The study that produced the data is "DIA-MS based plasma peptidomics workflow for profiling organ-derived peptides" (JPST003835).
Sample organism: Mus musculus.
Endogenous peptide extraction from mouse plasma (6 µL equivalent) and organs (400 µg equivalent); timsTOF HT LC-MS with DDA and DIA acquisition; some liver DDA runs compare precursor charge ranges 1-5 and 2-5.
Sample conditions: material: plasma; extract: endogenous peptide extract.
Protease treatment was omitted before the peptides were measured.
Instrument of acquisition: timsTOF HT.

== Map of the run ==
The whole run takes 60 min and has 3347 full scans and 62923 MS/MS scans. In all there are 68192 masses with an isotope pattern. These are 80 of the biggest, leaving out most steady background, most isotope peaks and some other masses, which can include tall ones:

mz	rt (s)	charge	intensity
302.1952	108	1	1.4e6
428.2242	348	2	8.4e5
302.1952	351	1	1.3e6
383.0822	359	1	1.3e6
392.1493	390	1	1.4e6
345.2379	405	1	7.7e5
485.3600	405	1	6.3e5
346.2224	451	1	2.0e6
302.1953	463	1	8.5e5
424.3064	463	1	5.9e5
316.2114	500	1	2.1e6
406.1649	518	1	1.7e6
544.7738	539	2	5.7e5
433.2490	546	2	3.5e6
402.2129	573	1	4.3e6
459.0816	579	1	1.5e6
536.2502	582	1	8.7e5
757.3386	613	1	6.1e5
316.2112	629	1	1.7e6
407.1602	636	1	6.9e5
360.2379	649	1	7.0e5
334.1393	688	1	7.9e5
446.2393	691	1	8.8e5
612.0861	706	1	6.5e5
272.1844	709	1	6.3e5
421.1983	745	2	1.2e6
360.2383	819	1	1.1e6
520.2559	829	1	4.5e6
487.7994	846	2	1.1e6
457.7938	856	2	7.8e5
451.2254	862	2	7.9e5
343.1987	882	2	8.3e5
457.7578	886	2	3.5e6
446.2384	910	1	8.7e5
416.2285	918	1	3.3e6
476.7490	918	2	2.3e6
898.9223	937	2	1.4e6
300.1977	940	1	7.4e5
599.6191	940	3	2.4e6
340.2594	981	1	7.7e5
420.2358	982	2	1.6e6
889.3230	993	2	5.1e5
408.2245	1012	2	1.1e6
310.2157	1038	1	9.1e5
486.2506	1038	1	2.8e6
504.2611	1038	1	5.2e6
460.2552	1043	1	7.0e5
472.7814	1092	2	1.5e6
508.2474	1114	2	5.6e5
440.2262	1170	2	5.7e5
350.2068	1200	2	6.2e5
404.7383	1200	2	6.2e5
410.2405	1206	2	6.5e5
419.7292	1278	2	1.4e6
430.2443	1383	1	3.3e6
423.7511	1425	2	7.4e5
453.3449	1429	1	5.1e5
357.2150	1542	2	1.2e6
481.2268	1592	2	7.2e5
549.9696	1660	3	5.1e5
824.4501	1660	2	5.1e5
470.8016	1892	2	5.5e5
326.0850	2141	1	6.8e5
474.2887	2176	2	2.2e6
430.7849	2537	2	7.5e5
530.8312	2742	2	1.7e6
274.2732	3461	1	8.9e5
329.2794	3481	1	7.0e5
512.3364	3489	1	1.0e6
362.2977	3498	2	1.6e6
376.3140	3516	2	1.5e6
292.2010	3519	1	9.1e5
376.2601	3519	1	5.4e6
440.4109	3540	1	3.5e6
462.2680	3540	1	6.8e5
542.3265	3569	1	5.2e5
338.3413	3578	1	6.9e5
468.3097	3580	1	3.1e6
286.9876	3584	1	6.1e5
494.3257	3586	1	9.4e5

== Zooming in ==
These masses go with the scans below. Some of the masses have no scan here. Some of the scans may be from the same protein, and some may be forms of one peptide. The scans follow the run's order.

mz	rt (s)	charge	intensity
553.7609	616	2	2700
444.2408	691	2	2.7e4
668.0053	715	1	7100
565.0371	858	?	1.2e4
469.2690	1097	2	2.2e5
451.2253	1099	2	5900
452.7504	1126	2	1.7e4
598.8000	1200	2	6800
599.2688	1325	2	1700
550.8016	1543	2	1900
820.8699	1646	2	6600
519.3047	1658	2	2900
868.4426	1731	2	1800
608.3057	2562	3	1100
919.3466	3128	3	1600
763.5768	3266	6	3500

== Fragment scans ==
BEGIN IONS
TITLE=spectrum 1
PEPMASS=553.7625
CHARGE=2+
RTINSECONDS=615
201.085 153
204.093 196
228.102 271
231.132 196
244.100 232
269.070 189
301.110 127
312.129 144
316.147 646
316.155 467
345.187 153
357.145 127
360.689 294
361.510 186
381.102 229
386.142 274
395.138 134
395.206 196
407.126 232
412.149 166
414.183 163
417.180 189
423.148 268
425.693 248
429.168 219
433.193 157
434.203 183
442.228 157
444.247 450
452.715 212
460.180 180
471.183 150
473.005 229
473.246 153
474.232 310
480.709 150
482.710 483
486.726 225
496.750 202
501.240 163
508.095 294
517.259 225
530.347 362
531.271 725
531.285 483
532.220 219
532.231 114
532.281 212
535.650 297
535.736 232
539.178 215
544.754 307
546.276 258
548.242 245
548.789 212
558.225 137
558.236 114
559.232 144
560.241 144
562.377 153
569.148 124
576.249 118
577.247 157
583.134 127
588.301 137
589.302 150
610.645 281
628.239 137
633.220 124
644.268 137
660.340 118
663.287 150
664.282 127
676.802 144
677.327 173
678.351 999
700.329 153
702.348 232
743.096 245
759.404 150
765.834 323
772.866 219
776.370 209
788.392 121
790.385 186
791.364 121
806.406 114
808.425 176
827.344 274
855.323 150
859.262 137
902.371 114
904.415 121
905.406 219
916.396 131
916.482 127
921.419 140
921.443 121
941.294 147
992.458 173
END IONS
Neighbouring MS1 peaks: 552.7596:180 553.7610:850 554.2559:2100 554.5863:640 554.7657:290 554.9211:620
Sequences that fit:
- GGADQFSKPEA (99%)
Peak identities:
y2-18: 201.085
b4: 301.110
y3: 316.147
b5-17: 412.149
b5: 429.168
int SKPE: 442.228
y4: 444.247
y8-17^2: 452.715
y5: 531.271
prec-18^2: 544.754
a6: 548.242
b6-18: 558.236
b6: 576.249
y6-18: 660.340
y6: 678.351
y7-18: 788.392
b8: 791.364
y7: 806.406
y8-17: 904.415
y8: 921.443
y9: 992.458

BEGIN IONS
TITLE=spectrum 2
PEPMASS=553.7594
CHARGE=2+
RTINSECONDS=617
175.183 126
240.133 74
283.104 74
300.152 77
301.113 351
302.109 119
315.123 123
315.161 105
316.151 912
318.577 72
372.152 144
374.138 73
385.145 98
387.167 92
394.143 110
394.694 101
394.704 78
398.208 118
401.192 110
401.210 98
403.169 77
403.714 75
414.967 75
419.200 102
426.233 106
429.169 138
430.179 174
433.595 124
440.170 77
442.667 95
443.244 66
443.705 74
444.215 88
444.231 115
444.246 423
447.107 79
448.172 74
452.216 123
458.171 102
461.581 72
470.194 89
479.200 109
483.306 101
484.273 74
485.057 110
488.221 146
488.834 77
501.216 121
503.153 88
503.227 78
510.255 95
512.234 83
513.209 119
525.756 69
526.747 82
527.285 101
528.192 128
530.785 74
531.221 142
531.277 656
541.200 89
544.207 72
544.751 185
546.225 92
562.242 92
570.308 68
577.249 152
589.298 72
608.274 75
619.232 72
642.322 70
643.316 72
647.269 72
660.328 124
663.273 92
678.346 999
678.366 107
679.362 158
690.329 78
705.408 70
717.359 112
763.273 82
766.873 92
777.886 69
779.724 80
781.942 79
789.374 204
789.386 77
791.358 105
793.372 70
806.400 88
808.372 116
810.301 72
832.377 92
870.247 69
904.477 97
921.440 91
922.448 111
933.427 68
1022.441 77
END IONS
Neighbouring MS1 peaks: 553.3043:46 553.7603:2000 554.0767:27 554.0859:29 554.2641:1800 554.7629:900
The same precursor as scan 1 and at about the same time. Shared peaks include that scan's b5, b8, y3, y4, y5, y6, y7 and y8.
Sequences that fit:
- GGADQFSKPEA (99%)
Peak identities:
b4-18: 283.104
b4: 301.113
y3: 316.151
int GADQ: 372.152
y7-18^2: 394.704
y4-18: 426.233
b5: 429.169
y4: 444.246
y8-18^2: 452.216
y9-17^2: 488.221
y5: 531.277
prec-18^2: 544.751
y6-18: 660.328
b7: 663.273
y6: 678.346
y7-17: 789.374
b8: 791.358
y7: 806.400
y8: 921.440

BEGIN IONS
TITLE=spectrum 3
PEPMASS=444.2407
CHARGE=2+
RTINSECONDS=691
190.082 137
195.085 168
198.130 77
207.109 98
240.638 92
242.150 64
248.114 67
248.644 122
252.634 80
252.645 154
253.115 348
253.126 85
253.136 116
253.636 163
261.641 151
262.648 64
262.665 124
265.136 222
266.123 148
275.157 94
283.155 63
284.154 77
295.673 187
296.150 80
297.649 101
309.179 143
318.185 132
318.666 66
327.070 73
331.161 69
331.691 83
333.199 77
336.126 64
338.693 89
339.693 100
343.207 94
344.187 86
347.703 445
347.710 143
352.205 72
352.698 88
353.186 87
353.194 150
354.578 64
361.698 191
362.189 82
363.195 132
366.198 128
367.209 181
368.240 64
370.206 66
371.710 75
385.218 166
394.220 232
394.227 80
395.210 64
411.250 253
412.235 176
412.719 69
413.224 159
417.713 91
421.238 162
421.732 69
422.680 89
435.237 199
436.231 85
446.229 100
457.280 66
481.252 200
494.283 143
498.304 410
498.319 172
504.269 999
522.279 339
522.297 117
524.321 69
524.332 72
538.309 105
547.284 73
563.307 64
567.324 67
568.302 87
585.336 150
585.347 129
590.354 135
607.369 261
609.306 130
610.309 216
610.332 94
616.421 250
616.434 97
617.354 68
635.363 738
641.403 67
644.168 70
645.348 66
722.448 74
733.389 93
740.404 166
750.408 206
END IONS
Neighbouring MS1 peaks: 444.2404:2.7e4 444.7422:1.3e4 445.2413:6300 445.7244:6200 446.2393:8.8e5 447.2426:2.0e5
Sequences that fit:
- HGAKQLSF (99%)
Peak identities:
b2: 195.085
b3-18: 248.114
b5-18^2: 252.634
y2: 253.115
b5-17^2: 253.126
b5^2: 261.641
b3: 266.123
b6-18^2: 309.179
b6^2: 318.185
y6-17^2: 338.693
b7-18^2: 352.698
b7-17^2: 353.186
b7^2: 361.698
y3: 366.198
int GAKQ: 385.218
b4: 394.220
prec-18^2: 435.237
a5: 494.283
b5-18: 504.269
b5: 522.279
b6-18: 617.354
b6: 635.363
y7-17: 733.389
y7: 750.408

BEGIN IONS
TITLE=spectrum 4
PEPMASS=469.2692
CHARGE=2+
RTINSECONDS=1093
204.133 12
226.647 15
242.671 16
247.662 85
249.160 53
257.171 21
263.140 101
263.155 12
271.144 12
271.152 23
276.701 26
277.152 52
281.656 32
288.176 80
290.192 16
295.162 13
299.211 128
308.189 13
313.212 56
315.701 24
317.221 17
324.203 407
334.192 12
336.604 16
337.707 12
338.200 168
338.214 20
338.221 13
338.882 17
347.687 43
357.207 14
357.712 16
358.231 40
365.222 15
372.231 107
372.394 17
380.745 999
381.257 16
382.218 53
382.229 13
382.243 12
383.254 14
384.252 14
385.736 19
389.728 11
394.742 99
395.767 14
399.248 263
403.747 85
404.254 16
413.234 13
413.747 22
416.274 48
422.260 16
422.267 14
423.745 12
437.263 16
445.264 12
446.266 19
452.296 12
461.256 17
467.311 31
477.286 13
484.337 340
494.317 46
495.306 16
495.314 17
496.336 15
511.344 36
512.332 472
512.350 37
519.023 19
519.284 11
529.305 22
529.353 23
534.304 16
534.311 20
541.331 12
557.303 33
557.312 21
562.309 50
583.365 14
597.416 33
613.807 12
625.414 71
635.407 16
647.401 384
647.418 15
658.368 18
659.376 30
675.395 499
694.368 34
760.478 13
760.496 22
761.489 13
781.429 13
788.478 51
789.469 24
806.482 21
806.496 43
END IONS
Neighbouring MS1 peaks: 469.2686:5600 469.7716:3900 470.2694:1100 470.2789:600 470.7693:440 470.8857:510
Sequences that fit:
- RGGKLYLM (95%)
Peak identities:
b5-18^2: 247.662
y2: 263.140
b3: 271.152
y5^2: 334.192
b6^2: 338.200
b4-17: 382.218
b7-18^2: 385.736
b7^2: 394.742
b4: 399.248
a5: 484.337
b5-18: 494.317
b5-17: 495.306
b5: 512.332
a6: 647.401
b6-17: 658.368
b6: 675.395
y7: 781.429
b7: 788.478

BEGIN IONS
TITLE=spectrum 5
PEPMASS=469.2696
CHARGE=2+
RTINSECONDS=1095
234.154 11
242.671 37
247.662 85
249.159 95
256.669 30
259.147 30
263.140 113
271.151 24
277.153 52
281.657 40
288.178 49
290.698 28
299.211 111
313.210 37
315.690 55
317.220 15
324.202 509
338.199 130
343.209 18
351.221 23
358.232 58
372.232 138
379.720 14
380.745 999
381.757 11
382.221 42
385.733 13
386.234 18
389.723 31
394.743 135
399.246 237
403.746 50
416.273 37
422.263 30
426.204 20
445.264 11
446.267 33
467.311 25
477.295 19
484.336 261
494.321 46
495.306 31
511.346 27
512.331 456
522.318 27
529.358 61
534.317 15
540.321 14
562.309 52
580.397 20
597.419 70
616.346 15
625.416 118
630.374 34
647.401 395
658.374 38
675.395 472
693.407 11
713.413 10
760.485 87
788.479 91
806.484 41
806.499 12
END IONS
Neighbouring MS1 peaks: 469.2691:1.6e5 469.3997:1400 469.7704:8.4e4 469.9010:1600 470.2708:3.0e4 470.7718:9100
Same precursor as scan 4 and at about the same time. Recurring here: scan 4's b3, b4, b5, b6, b6^2, b7, b7^2 and y2.
Sequences that fit:
- RGGKLYLM (98%)
Peak identities:
b5-18^2: 247.662
b5^2: 256.669
y2: 263.140
b3: 271.151
b6^2: 338.199
b4-17: 382.221
b7-18^2: 385.733
b7-17^2: 386.234
b7^2: 394.743
b4: 399.246
y3: 426.204
a5: 484.336
b5-18: 494.321
b5-17: 495.306
b5: 512.331
a6: 647.401
b6-17: 658.374
b6: 675.395
a7: 760.485
b7: 788.479

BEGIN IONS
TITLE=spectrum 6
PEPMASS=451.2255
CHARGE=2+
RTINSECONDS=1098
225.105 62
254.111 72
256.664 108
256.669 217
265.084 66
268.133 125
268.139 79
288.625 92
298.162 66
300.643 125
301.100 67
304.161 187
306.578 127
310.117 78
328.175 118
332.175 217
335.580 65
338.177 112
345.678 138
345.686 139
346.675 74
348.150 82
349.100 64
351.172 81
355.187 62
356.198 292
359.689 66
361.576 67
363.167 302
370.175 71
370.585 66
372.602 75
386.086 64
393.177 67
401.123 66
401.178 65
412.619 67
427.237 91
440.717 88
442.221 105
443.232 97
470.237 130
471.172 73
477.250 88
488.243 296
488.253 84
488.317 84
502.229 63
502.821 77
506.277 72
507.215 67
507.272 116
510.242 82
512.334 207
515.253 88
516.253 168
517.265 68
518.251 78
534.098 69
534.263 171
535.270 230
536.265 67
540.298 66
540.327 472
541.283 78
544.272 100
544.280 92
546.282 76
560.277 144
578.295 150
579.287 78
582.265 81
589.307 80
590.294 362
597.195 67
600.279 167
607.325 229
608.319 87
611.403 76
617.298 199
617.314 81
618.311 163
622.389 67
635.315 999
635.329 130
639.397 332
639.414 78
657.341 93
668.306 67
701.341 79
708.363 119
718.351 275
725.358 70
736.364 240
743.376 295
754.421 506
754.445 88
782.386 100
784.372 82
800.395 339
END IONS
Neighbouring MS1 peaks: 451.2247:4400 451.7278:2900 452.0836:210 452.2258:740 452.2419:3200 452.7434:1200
Sequences that fit:
- TGSKNFTF (95%)
Peak identities:
b4-18: 356.198
int NFT: 363.167
prec-18^2: 442.221
b5-18: 470.237
int SKNF: 477.250
b5: 488.243
a6: 607.325
b6: 635.315
b7-18: 718.351
y6-18: 725.358
b7: 736.364
y6: 743.376
y7-18: 782.386
y7: 800.395

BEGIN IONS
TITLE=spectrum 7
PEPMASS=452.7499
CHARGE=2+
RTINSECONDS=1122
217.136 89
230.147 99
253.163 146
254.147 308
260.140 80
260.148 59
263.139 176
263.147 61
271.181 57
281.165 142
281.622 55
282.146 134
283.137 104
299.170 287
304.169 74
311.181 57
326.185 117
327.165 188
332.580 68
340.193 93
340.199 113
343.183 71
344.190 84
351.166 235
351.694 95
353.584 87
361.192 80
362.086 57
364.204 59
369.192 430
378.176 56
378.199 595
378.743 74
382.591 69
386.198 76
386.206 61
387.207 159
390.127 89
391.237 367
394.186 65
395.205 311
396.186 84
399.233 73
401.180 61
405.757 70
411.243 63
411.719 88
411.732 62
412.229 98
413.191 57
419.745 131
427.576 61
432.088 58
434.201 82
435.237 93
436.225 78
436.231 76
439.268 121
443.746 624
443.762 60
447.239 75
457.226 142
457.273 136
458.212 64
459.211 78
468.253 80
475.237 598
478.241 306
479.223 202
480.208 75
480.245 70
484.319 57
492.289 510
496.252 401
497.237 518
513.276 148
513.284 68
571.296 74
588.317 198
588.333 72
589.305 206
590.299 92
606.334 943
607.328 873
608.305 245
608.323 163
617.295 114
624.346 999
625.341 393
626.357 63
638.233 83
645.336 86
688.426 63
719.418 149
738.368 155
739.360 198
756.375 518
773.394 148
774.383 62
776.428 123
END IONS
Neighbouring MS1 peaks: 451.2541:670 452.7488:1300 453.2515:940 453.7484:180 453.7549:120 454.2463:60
Sequences that fit:
- QGINTKMI (99%)
Peak identities:
y2: 263.139
a3: 271.181
b3-18: 281.165
b3-17: 282.146
b3: 299.170
int NTK-18: 326.185
int NTK: 344.190
y6-17^2: 351.694
int TKM: 361.192
b7-18^2: 378.199
int GINT: 386.206
b7^2: 387.207
y3: 391.237
b4-18: 395.205
b4-17: 396.186
prec-18^2: 443.746
int NTKM: 475.237
y4: 492.289
b5-18: 496.252
b5-17: 497.237
y5-18: 588.317
y5-17: 589.305
y5: 606.334
b6-18: 624.346
b6-17: 625.341
y6: 719.418
b7-17: 756.375
b7: 773.394
y7: 776.428

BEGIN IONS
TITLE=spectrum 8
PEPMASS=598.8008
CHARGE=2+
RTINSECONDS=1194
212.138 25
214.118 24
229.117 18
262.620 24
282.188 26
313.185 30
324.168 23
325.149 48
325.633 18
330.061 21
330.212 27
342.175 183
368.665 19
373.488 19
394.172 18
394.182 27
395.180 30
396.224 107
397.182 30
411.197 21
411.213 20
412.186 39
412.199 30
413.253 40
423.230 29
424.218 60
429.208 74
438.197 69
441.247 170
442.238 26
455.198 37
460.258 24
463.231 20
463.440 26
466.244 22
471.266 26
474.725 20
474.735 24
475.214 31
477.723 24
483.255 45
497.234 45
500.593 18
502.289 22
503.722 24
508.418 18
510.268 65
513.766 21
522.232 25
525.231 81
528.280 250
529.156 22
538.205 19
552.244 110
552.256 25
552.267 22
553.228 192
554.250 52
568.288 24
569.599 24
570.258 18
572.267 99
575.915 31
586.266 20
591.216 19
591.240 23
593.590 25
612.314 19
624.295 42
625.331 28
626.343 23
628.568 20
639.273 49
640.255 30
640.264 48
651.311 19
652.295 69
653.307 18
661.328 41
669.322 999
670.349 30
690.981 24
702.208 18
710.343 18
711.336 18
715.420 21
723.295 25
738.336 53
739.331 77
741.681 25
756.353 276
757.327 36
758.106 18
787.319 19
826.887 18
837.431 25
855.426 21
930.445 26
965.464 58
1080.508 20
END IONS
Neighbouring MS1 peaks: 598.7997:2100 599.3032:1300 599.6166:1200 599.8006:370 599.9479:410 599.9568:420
Sequences that fit:
- GGVQVSPPNENV (99%)
Peak identities:
b3: 214.118
b4-18: 324.168
b4-17: 325.149
b4: 342.175
a5: 413.253
b5-18: 423.230
b5-17: 424.218
int PPNE: 438.197
b5: 441.247
y4: 475.214
b6-18: 510.268
b6: 528.280
int PPNEN: 552.244
y5-18: 554.250
y5: 572.267
b7: 625.331
y6-18: 651.311
y6-17: 652.295
y6: 669.322
y7-18: 738.336
y7-17: 739.331
y7: 756.353
y8: 855.426
b10: 965.464

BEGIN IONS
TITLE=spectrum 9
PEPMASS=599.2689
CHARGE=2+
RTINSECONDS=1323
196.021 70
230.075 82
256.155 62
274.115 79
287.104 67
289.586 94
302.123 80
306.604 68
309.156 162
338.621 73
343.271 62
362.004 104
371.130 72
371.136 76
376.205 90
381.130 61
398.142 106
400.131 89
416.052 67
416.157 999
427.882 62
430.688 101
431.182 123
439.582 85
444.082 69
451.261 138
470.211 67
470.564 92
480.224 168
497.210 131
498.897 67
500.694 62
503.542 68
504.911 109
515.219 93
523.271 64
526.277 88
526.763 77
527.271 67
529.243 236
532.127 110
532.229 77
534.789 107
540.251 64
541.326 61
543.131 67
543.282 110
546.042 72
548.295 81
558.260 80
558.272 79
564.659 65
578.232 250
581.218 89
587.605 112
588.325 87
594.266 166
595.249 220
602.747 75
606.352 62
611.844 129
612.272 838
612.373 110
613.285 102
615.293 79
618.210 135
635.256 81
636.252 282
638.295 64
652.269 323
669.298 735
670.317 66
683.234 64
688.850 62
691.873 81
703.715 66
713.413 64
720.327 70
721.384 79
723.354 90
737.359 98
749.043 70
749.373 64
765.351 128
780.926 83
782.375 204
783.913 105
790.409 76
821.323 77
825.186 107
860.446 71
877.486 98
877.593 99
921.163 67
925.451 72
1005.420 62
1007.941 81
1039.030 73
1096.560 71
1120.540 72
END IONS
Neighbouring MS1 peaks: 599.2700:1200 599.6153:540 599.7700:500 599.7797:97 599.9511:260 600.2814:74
Sequences that fit:
- NDWIGPPNNNG (99%)
Peak identities:
b2: 230.075
y3-17: 287.104
int PPN: 309.156
b3-18: 398.142
b3: 416.157
y5: 515.219
b4: 529.243
y6-17: 595.249
y6: 612.272
y7-17: 652.269
y7: 669.298
y8-17: 765.351
y8: 782.375

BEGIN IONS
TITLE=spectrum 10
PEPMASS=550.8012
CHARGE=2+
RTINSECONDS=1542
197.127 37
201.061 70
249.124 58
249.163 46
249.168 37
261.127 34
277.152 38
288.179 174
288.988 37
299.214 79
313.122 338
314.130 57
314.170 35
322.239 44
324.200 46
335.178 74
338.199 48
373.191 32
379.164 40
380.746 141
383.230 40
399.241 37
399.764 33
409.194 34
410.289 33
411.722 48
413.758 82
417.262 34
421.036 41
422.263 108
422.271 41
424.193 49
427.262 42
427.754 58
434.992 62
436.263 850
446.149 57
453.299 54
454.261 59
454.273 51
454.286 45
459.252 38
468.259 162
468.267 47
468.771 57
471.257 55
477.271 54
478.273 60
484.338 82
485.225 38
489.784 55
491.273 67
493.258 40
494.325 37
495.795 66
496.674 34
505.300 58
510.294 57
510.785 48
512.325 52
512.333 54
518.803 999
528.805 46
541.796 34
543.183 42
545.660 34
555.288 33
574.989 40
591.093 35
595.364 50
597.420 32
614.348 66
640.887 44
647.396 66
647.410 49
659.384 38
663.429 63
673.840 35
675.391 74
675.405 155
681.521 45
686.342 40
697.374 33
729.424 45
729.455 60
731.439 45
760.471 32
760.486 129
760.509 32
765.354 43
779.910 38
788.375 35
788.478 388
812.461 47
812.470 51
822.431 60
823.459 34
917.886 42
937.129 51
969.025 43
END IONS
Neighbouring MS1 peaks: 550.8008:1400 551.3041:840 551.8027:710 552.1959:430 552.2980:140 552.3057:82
Relative to scan 5, the neutral mass is about 163.06 Da heavier. Shared peaks include scan 5's b4, b5, b6, b6^2 and b7.
Sequences that fit:
- RGGKLYLM(+15.99)F (95%)
Peak identities:
y2-64: 249.124
y2: 313.122
b6^2: 338.199
b4: 399.241
b8-18^2: 459.252
b8^2: 468.259
b5-18: 494.325
b5: 512.333
prec-18^2: 541.796
a6: 647.396
b6: 675.391
b7: 788.478

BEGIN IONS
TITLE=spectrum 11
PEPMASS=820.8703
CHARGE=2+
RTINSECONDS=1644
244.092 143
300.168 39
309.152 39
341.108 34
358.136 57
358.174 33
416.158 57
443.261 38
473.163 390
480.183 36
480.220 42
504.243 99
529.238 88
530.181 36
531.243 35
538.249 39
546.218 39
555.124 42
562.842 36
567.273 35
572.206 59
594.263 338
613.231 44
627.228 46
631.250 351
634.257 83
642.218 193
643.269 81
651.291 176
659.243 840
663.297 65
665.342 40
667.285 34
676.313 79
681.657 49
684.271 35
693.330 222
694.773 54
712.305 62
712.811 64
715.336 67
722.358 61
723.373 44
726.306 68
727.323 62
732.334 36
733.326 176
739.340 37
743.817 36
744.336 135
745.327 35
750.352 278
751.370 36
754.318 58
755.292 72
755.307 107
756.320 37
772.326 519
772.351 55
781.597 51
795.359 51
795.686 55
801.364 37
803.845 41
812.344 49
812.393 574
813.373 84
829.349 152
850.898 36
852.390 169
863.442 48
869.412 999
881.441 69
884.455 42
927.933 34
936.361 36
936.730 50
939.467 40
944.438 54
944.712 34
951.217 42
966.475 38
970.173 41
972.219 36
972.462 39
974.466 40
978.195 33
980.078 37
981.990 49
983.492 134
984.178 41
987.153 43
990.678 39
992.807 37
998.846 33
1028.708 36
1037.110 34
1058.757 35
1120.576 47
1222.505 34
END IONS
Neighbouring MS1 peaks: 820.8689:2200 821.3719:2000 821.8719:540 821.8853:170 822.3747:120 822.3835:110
Sequences that fit:
- DQNDWIGPPNNNGVT (99%)
Peak identities:
b2: 244.092
b3-17: 341.108
b3: 358.136
int NDW: 416.158
b4: 473.163
y5: 504.243
int NDWI: 529.238
int PPNNNG: 594.263
a5: 631.250
b5-17: 642.218
b5: 659.243
y7: 715.336
a6: 744.336
b6-18: 754.318
b6-17: 755.307
b6: 772.326
y8-17: 795.359
y8: 812.393
b7: 829.349
y9-17: 852.390
y9: 869.412

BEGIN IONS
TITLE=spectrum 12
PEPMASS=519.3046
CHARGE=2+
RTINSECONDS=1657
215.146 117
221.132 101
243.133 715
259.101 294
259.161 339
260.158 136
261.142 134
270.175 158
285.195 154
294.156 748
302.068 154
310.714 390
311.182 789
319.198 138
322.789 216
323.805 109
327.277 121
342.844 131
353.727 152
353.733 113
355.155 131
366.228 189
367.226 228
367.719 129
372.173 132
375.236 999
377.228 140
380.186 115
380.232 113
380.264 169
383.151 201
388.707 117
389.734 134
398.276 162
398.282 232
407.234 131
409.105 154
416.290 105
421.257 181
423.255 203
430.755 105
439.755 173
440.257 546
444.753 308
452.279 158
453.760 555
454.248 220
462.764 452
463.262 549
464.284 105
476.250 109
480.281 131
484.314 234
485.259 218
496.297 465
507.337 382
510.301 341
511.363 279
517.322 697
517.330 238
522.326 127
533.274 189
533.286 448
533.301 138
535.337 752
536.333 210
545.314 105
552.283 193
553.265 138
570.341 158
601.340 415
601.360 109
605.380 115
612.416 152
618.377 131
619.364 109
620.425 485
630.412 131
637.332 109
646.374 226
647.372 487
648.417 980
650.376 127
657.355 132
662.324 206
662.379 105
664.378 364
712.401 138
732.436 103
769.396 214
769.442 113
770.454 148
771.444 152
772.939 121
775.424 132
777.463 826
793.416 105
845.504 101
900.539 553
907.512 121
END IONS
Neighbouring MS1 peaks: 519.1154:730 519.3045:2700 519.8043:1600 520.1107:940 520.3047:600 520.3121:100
Sequences that fit:
- HGVKLLEEL (90%)
Peak identities:
y2-18: 243.133
b5-18^2: 259.161
y2: 261.142
int GVK: 285.195
b3: 294.156
y3-18: 372.173
b7-18^2: 380.232
int GVKL: 398.276
b8-18^2: 444.753
b8^2: 453.760
int KLLE: 484.314
y4-18: 485.259
a5: 507.337
prec-18^2: 510.301
b5-18: 517.322
b5: 535.337
a6: 620.425
b6-18: 630.412
b6: 648.417
b7: 777.463
y8: 900.539

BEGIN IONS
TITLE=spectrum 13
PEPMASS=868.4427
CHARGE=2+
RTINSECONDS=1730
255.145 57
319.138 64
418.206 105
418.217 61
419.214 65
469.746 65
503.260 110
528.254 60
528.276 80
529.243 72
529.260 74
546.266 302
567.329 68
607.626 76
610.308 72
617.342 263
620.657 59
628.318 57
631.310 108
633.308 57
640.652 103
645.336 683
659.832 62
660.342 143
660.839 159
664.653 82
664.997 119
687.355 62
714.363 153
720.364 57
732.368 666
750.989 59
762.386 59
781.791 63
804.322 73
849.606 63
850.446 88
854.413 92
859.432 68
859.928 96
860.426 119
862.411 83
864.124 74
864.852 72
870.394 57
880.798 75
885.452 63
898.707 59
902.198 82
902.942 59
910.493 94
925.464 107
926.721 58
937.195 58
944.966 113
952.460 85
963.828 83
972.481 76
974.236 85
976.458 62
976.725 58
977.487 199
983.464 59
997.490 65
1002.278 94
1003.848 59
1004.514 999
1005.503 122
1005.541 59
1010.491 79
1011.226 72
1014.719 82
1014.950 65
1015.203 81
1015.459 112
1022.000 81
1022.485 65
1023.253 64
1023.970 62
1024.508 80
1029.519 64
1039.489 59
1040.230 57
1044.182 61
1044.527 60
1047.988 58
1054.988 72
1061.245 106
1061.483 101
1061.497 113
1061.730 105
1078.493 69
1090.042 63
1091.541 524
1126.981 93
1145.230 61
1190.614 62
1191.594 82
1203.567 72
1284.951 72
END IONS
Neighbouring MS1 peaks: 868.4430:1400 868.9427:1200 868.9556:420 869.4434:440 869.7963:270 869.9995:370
Sequences that fit:
- GFGGVQVSPPNENVVVH (90%)
Peak identities:
y2: 255.145
b4: 319.138
b5: 418.206
b6-18: 528.254
b6-17: 529.243
b6: 546.266
y5: 567.329
a7: 617.342
b7-17: 628.318
b7: 645.336
y12^2: 659.832
b8-18: 714.363
b8: 732.368
prec-18^2: 859.432
prec-17^2: 859.928
prec-17^2 iso1: 860.426
y9: 1004.514
y10: 1091.541
y11: 1190.614

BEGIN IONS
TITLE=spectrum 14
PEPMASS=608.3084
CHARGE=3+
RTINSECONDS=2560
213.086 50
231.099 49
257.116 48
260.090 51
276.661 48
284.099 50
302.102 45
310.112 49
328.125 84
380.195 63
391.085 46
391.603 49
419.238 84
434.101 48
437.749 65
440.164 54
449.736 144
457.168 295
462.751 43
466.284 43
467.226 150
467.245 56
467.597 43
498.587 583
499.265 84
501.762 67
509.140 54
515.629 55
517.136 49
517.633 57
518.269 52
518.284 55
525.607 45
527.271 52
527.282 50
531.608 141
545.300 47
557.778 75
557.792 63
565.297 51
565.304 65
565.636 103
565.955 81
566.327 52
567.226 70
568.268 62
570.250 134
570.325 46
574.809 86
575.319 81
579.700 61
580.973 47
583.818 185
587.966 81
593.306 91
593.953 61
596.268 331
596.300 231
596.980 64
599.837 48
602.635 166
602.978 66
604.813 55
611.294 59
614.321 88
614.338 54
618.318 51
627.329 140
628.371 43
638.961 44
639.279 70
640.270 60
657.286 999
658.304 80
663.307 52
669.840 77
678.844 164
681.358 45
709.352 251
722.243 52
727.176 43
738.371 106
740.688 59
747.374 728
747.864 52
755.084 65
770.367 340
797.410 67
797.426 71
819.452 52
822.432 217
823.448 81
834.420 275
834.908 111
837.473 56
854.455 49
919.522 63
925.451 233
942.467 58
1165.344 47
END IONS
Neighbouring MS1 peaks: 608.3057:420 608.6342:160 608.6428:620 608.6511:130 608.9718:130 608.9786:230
Sequences that fit:
- (+42.01)-STVHEILCKLSLEGDH (99%)
Peak identities:
b2-18: 213.086
b2: 231.099
y3-18: 310.112
y3: 328.125
int HEI: 380.195
y8^2: 449.736
y4: 457.168
b4: 467.226
y13^3: 498.587
b9-18^2: 518.269
b9^2: 527.271
y14^3: 531.608
y10^2: 557.778
a5: 568.268
y5: 570.250
b10-18^2: 574.809
b10^2: 583.818
b5: 596.268
prec-17^3: 602.635
y11^2: 614.321
b11-18^2: 618.318
b11^2: 627.329
y6-18: 639.279
y6: 657.286
y12-18^2: 669.840
y12^2: 678.844
a6: 681.358
b6: 709.352
y13-18^2: 738.371
y13^2: 747.374
y7: 770.367
b7: 822.432
b15^2: 834.420
b8: 925.451

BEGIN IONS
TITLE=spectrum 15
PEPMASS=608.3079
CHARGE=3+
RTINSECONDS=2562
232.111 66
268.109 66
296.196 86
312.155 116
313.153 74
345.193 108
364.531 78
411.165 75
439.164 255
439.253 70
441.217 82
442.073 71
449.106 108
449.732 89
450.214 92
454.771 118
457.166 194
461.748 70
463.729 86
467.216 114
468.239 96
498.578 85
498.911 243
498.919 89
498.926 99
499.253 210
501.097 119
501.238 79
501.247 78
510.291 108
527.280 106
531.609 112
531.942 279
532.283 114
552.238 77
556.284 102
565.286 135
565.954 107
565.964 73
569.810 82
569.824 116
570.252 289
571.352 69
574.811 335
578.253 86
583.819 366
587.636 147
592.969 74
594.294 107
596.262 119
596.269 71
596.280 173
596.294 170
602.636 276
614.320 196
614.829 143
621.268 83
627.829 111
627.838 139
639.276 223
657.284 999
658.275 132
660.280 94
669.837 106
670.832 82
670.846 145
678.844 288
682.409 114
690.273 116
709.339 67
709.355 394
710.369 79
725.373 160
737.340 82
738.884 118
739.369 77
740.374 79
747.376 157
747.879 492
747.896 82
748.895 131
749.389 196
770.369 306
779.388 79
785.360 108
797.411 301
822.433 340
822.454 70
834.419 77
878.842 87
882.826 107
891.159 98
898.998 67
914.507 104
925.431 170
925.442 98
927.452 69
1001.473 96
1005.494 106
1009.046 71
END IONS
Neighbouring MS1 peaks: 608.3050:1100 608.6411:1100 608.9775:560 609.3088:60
Same precursor as scan 14 and at about the same time. Recurring here: that scan's y5, y6, y7, y8^2, y11^2, y12^2, y13^2 and y14^3.
Sequences that fit:
- (+42.01)-STVHEILCKLSLEGDH (99%)
Peak identities:
int CK: 232.111
b3-18: 312.155
int LCK: 345.193
y4-18: 439.164
y8-17^2: 441.217
y8^2: 449.732
y4: 457.166
b4: 467.216
y9^2: 501.238
b9^2: 527.280
y14^3: 531.609
y5-18: 552.238
y5: 570.252
b10-18^2: 574.811
b5-18: 578.253
b10^2: 583.819
b5: 596.269
prec-17^3: 602.636
y11^2: 614.320
y6-18: 639.276
y6: 657.284
y12-18^2: 669.837
y12^2: 678.844
b6: 709.355
y13^2: 747.376
y7: 770.369
b7: 822.433
b15^2: 834.419
b8: 925.442
y9: 1001.473

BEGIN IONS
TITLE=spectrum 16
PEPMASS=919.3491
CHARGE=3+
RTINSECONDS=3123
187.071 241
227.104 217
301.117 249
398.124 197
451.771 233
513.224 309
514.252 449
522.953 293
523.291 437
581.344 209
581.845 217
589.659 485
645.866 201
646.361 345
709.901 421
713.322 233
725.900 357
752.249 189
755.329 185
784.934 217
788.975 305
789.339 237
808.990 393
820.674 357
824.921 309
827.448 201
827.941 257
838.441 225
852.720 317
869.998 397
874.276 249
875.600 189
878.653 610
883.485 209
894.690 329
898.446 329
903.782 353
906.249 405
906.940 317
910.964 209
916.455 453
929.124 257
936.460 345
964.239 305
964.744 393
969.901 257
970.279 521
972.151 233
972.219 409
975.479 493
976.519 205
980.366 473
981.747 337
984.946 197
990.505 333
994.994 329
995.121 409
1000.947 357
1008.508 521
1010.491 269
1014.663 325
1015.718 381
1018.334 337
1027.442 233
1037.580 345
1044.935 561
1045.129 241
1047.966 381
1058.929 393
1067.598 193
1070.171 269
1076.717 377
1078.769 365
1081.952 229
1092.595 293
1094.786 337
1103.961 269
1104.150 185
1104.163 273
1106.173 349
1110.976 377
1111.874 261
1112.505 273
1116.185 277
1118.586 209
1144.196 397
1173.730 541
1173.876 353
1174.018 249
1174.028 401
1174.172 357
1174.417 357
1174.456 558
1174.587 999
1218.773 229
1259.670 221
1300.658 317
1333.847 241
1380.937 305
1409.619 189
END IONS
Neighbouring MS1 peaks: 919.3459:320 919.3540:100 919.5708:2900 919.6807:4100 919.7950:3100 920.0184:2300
Sequences that fit: no reliable match

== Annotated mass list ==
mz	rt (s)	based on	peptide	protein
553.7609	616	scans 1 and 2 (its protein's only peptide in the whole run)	GGADQFSKPEA	Dmkn (rests on one peptide)
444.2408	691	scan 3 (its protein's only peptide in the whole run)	HGAKQLSF	Abcg8 (rests on one peptide)
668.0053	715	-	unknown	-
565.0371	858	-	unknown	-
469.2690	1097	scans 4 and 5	RGGKLYLM	Nudt7
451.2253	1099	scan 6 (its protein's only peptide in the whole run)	TGSKNFTF	Ppp1r9a (rests on one peptide)
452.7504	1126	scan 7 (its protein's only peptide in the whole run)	QGINTKMI	Aox3 (rests on one peptide)
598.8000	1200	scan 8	GGVQVSPPNENV	Amy2a5
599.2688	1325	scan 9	NDWIGPPNNNG	Amy2a5
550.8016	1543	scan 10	RGGKLYLM(+15.99)F	Nudt7
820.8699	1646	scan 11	DQNDWIGPPNNNGVT	Amy2a5
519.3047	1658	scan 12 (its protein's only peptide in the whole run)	HGVKLLEEL	Heatr6 (rests on one peptide)
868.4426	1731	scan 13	GFGGVQVSPPNENVVVH	Amy2a5
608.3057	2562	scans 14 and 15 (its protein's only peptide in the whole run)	(+42.01)-STVHEILCKLSLEGDH	Anxa2 (rests on one peptide)
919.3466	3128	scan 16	unknown	-
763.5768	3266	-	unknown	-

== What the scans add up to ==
- Scans 4, 5 and 10: 2 peptides of Peroxisomal coenzyme A diphosphatase NUDT7 (Nudt7, Q99P30). These scans cover residues 49-57 of its 236 residues.
- Scans 8, 9, 11 and 13: 4 peptides of Pancreatic alpha-amylase 2a5 (Amy2a5, P00688). These scans cover residues 51-67 and 365-379 of its 508 residues.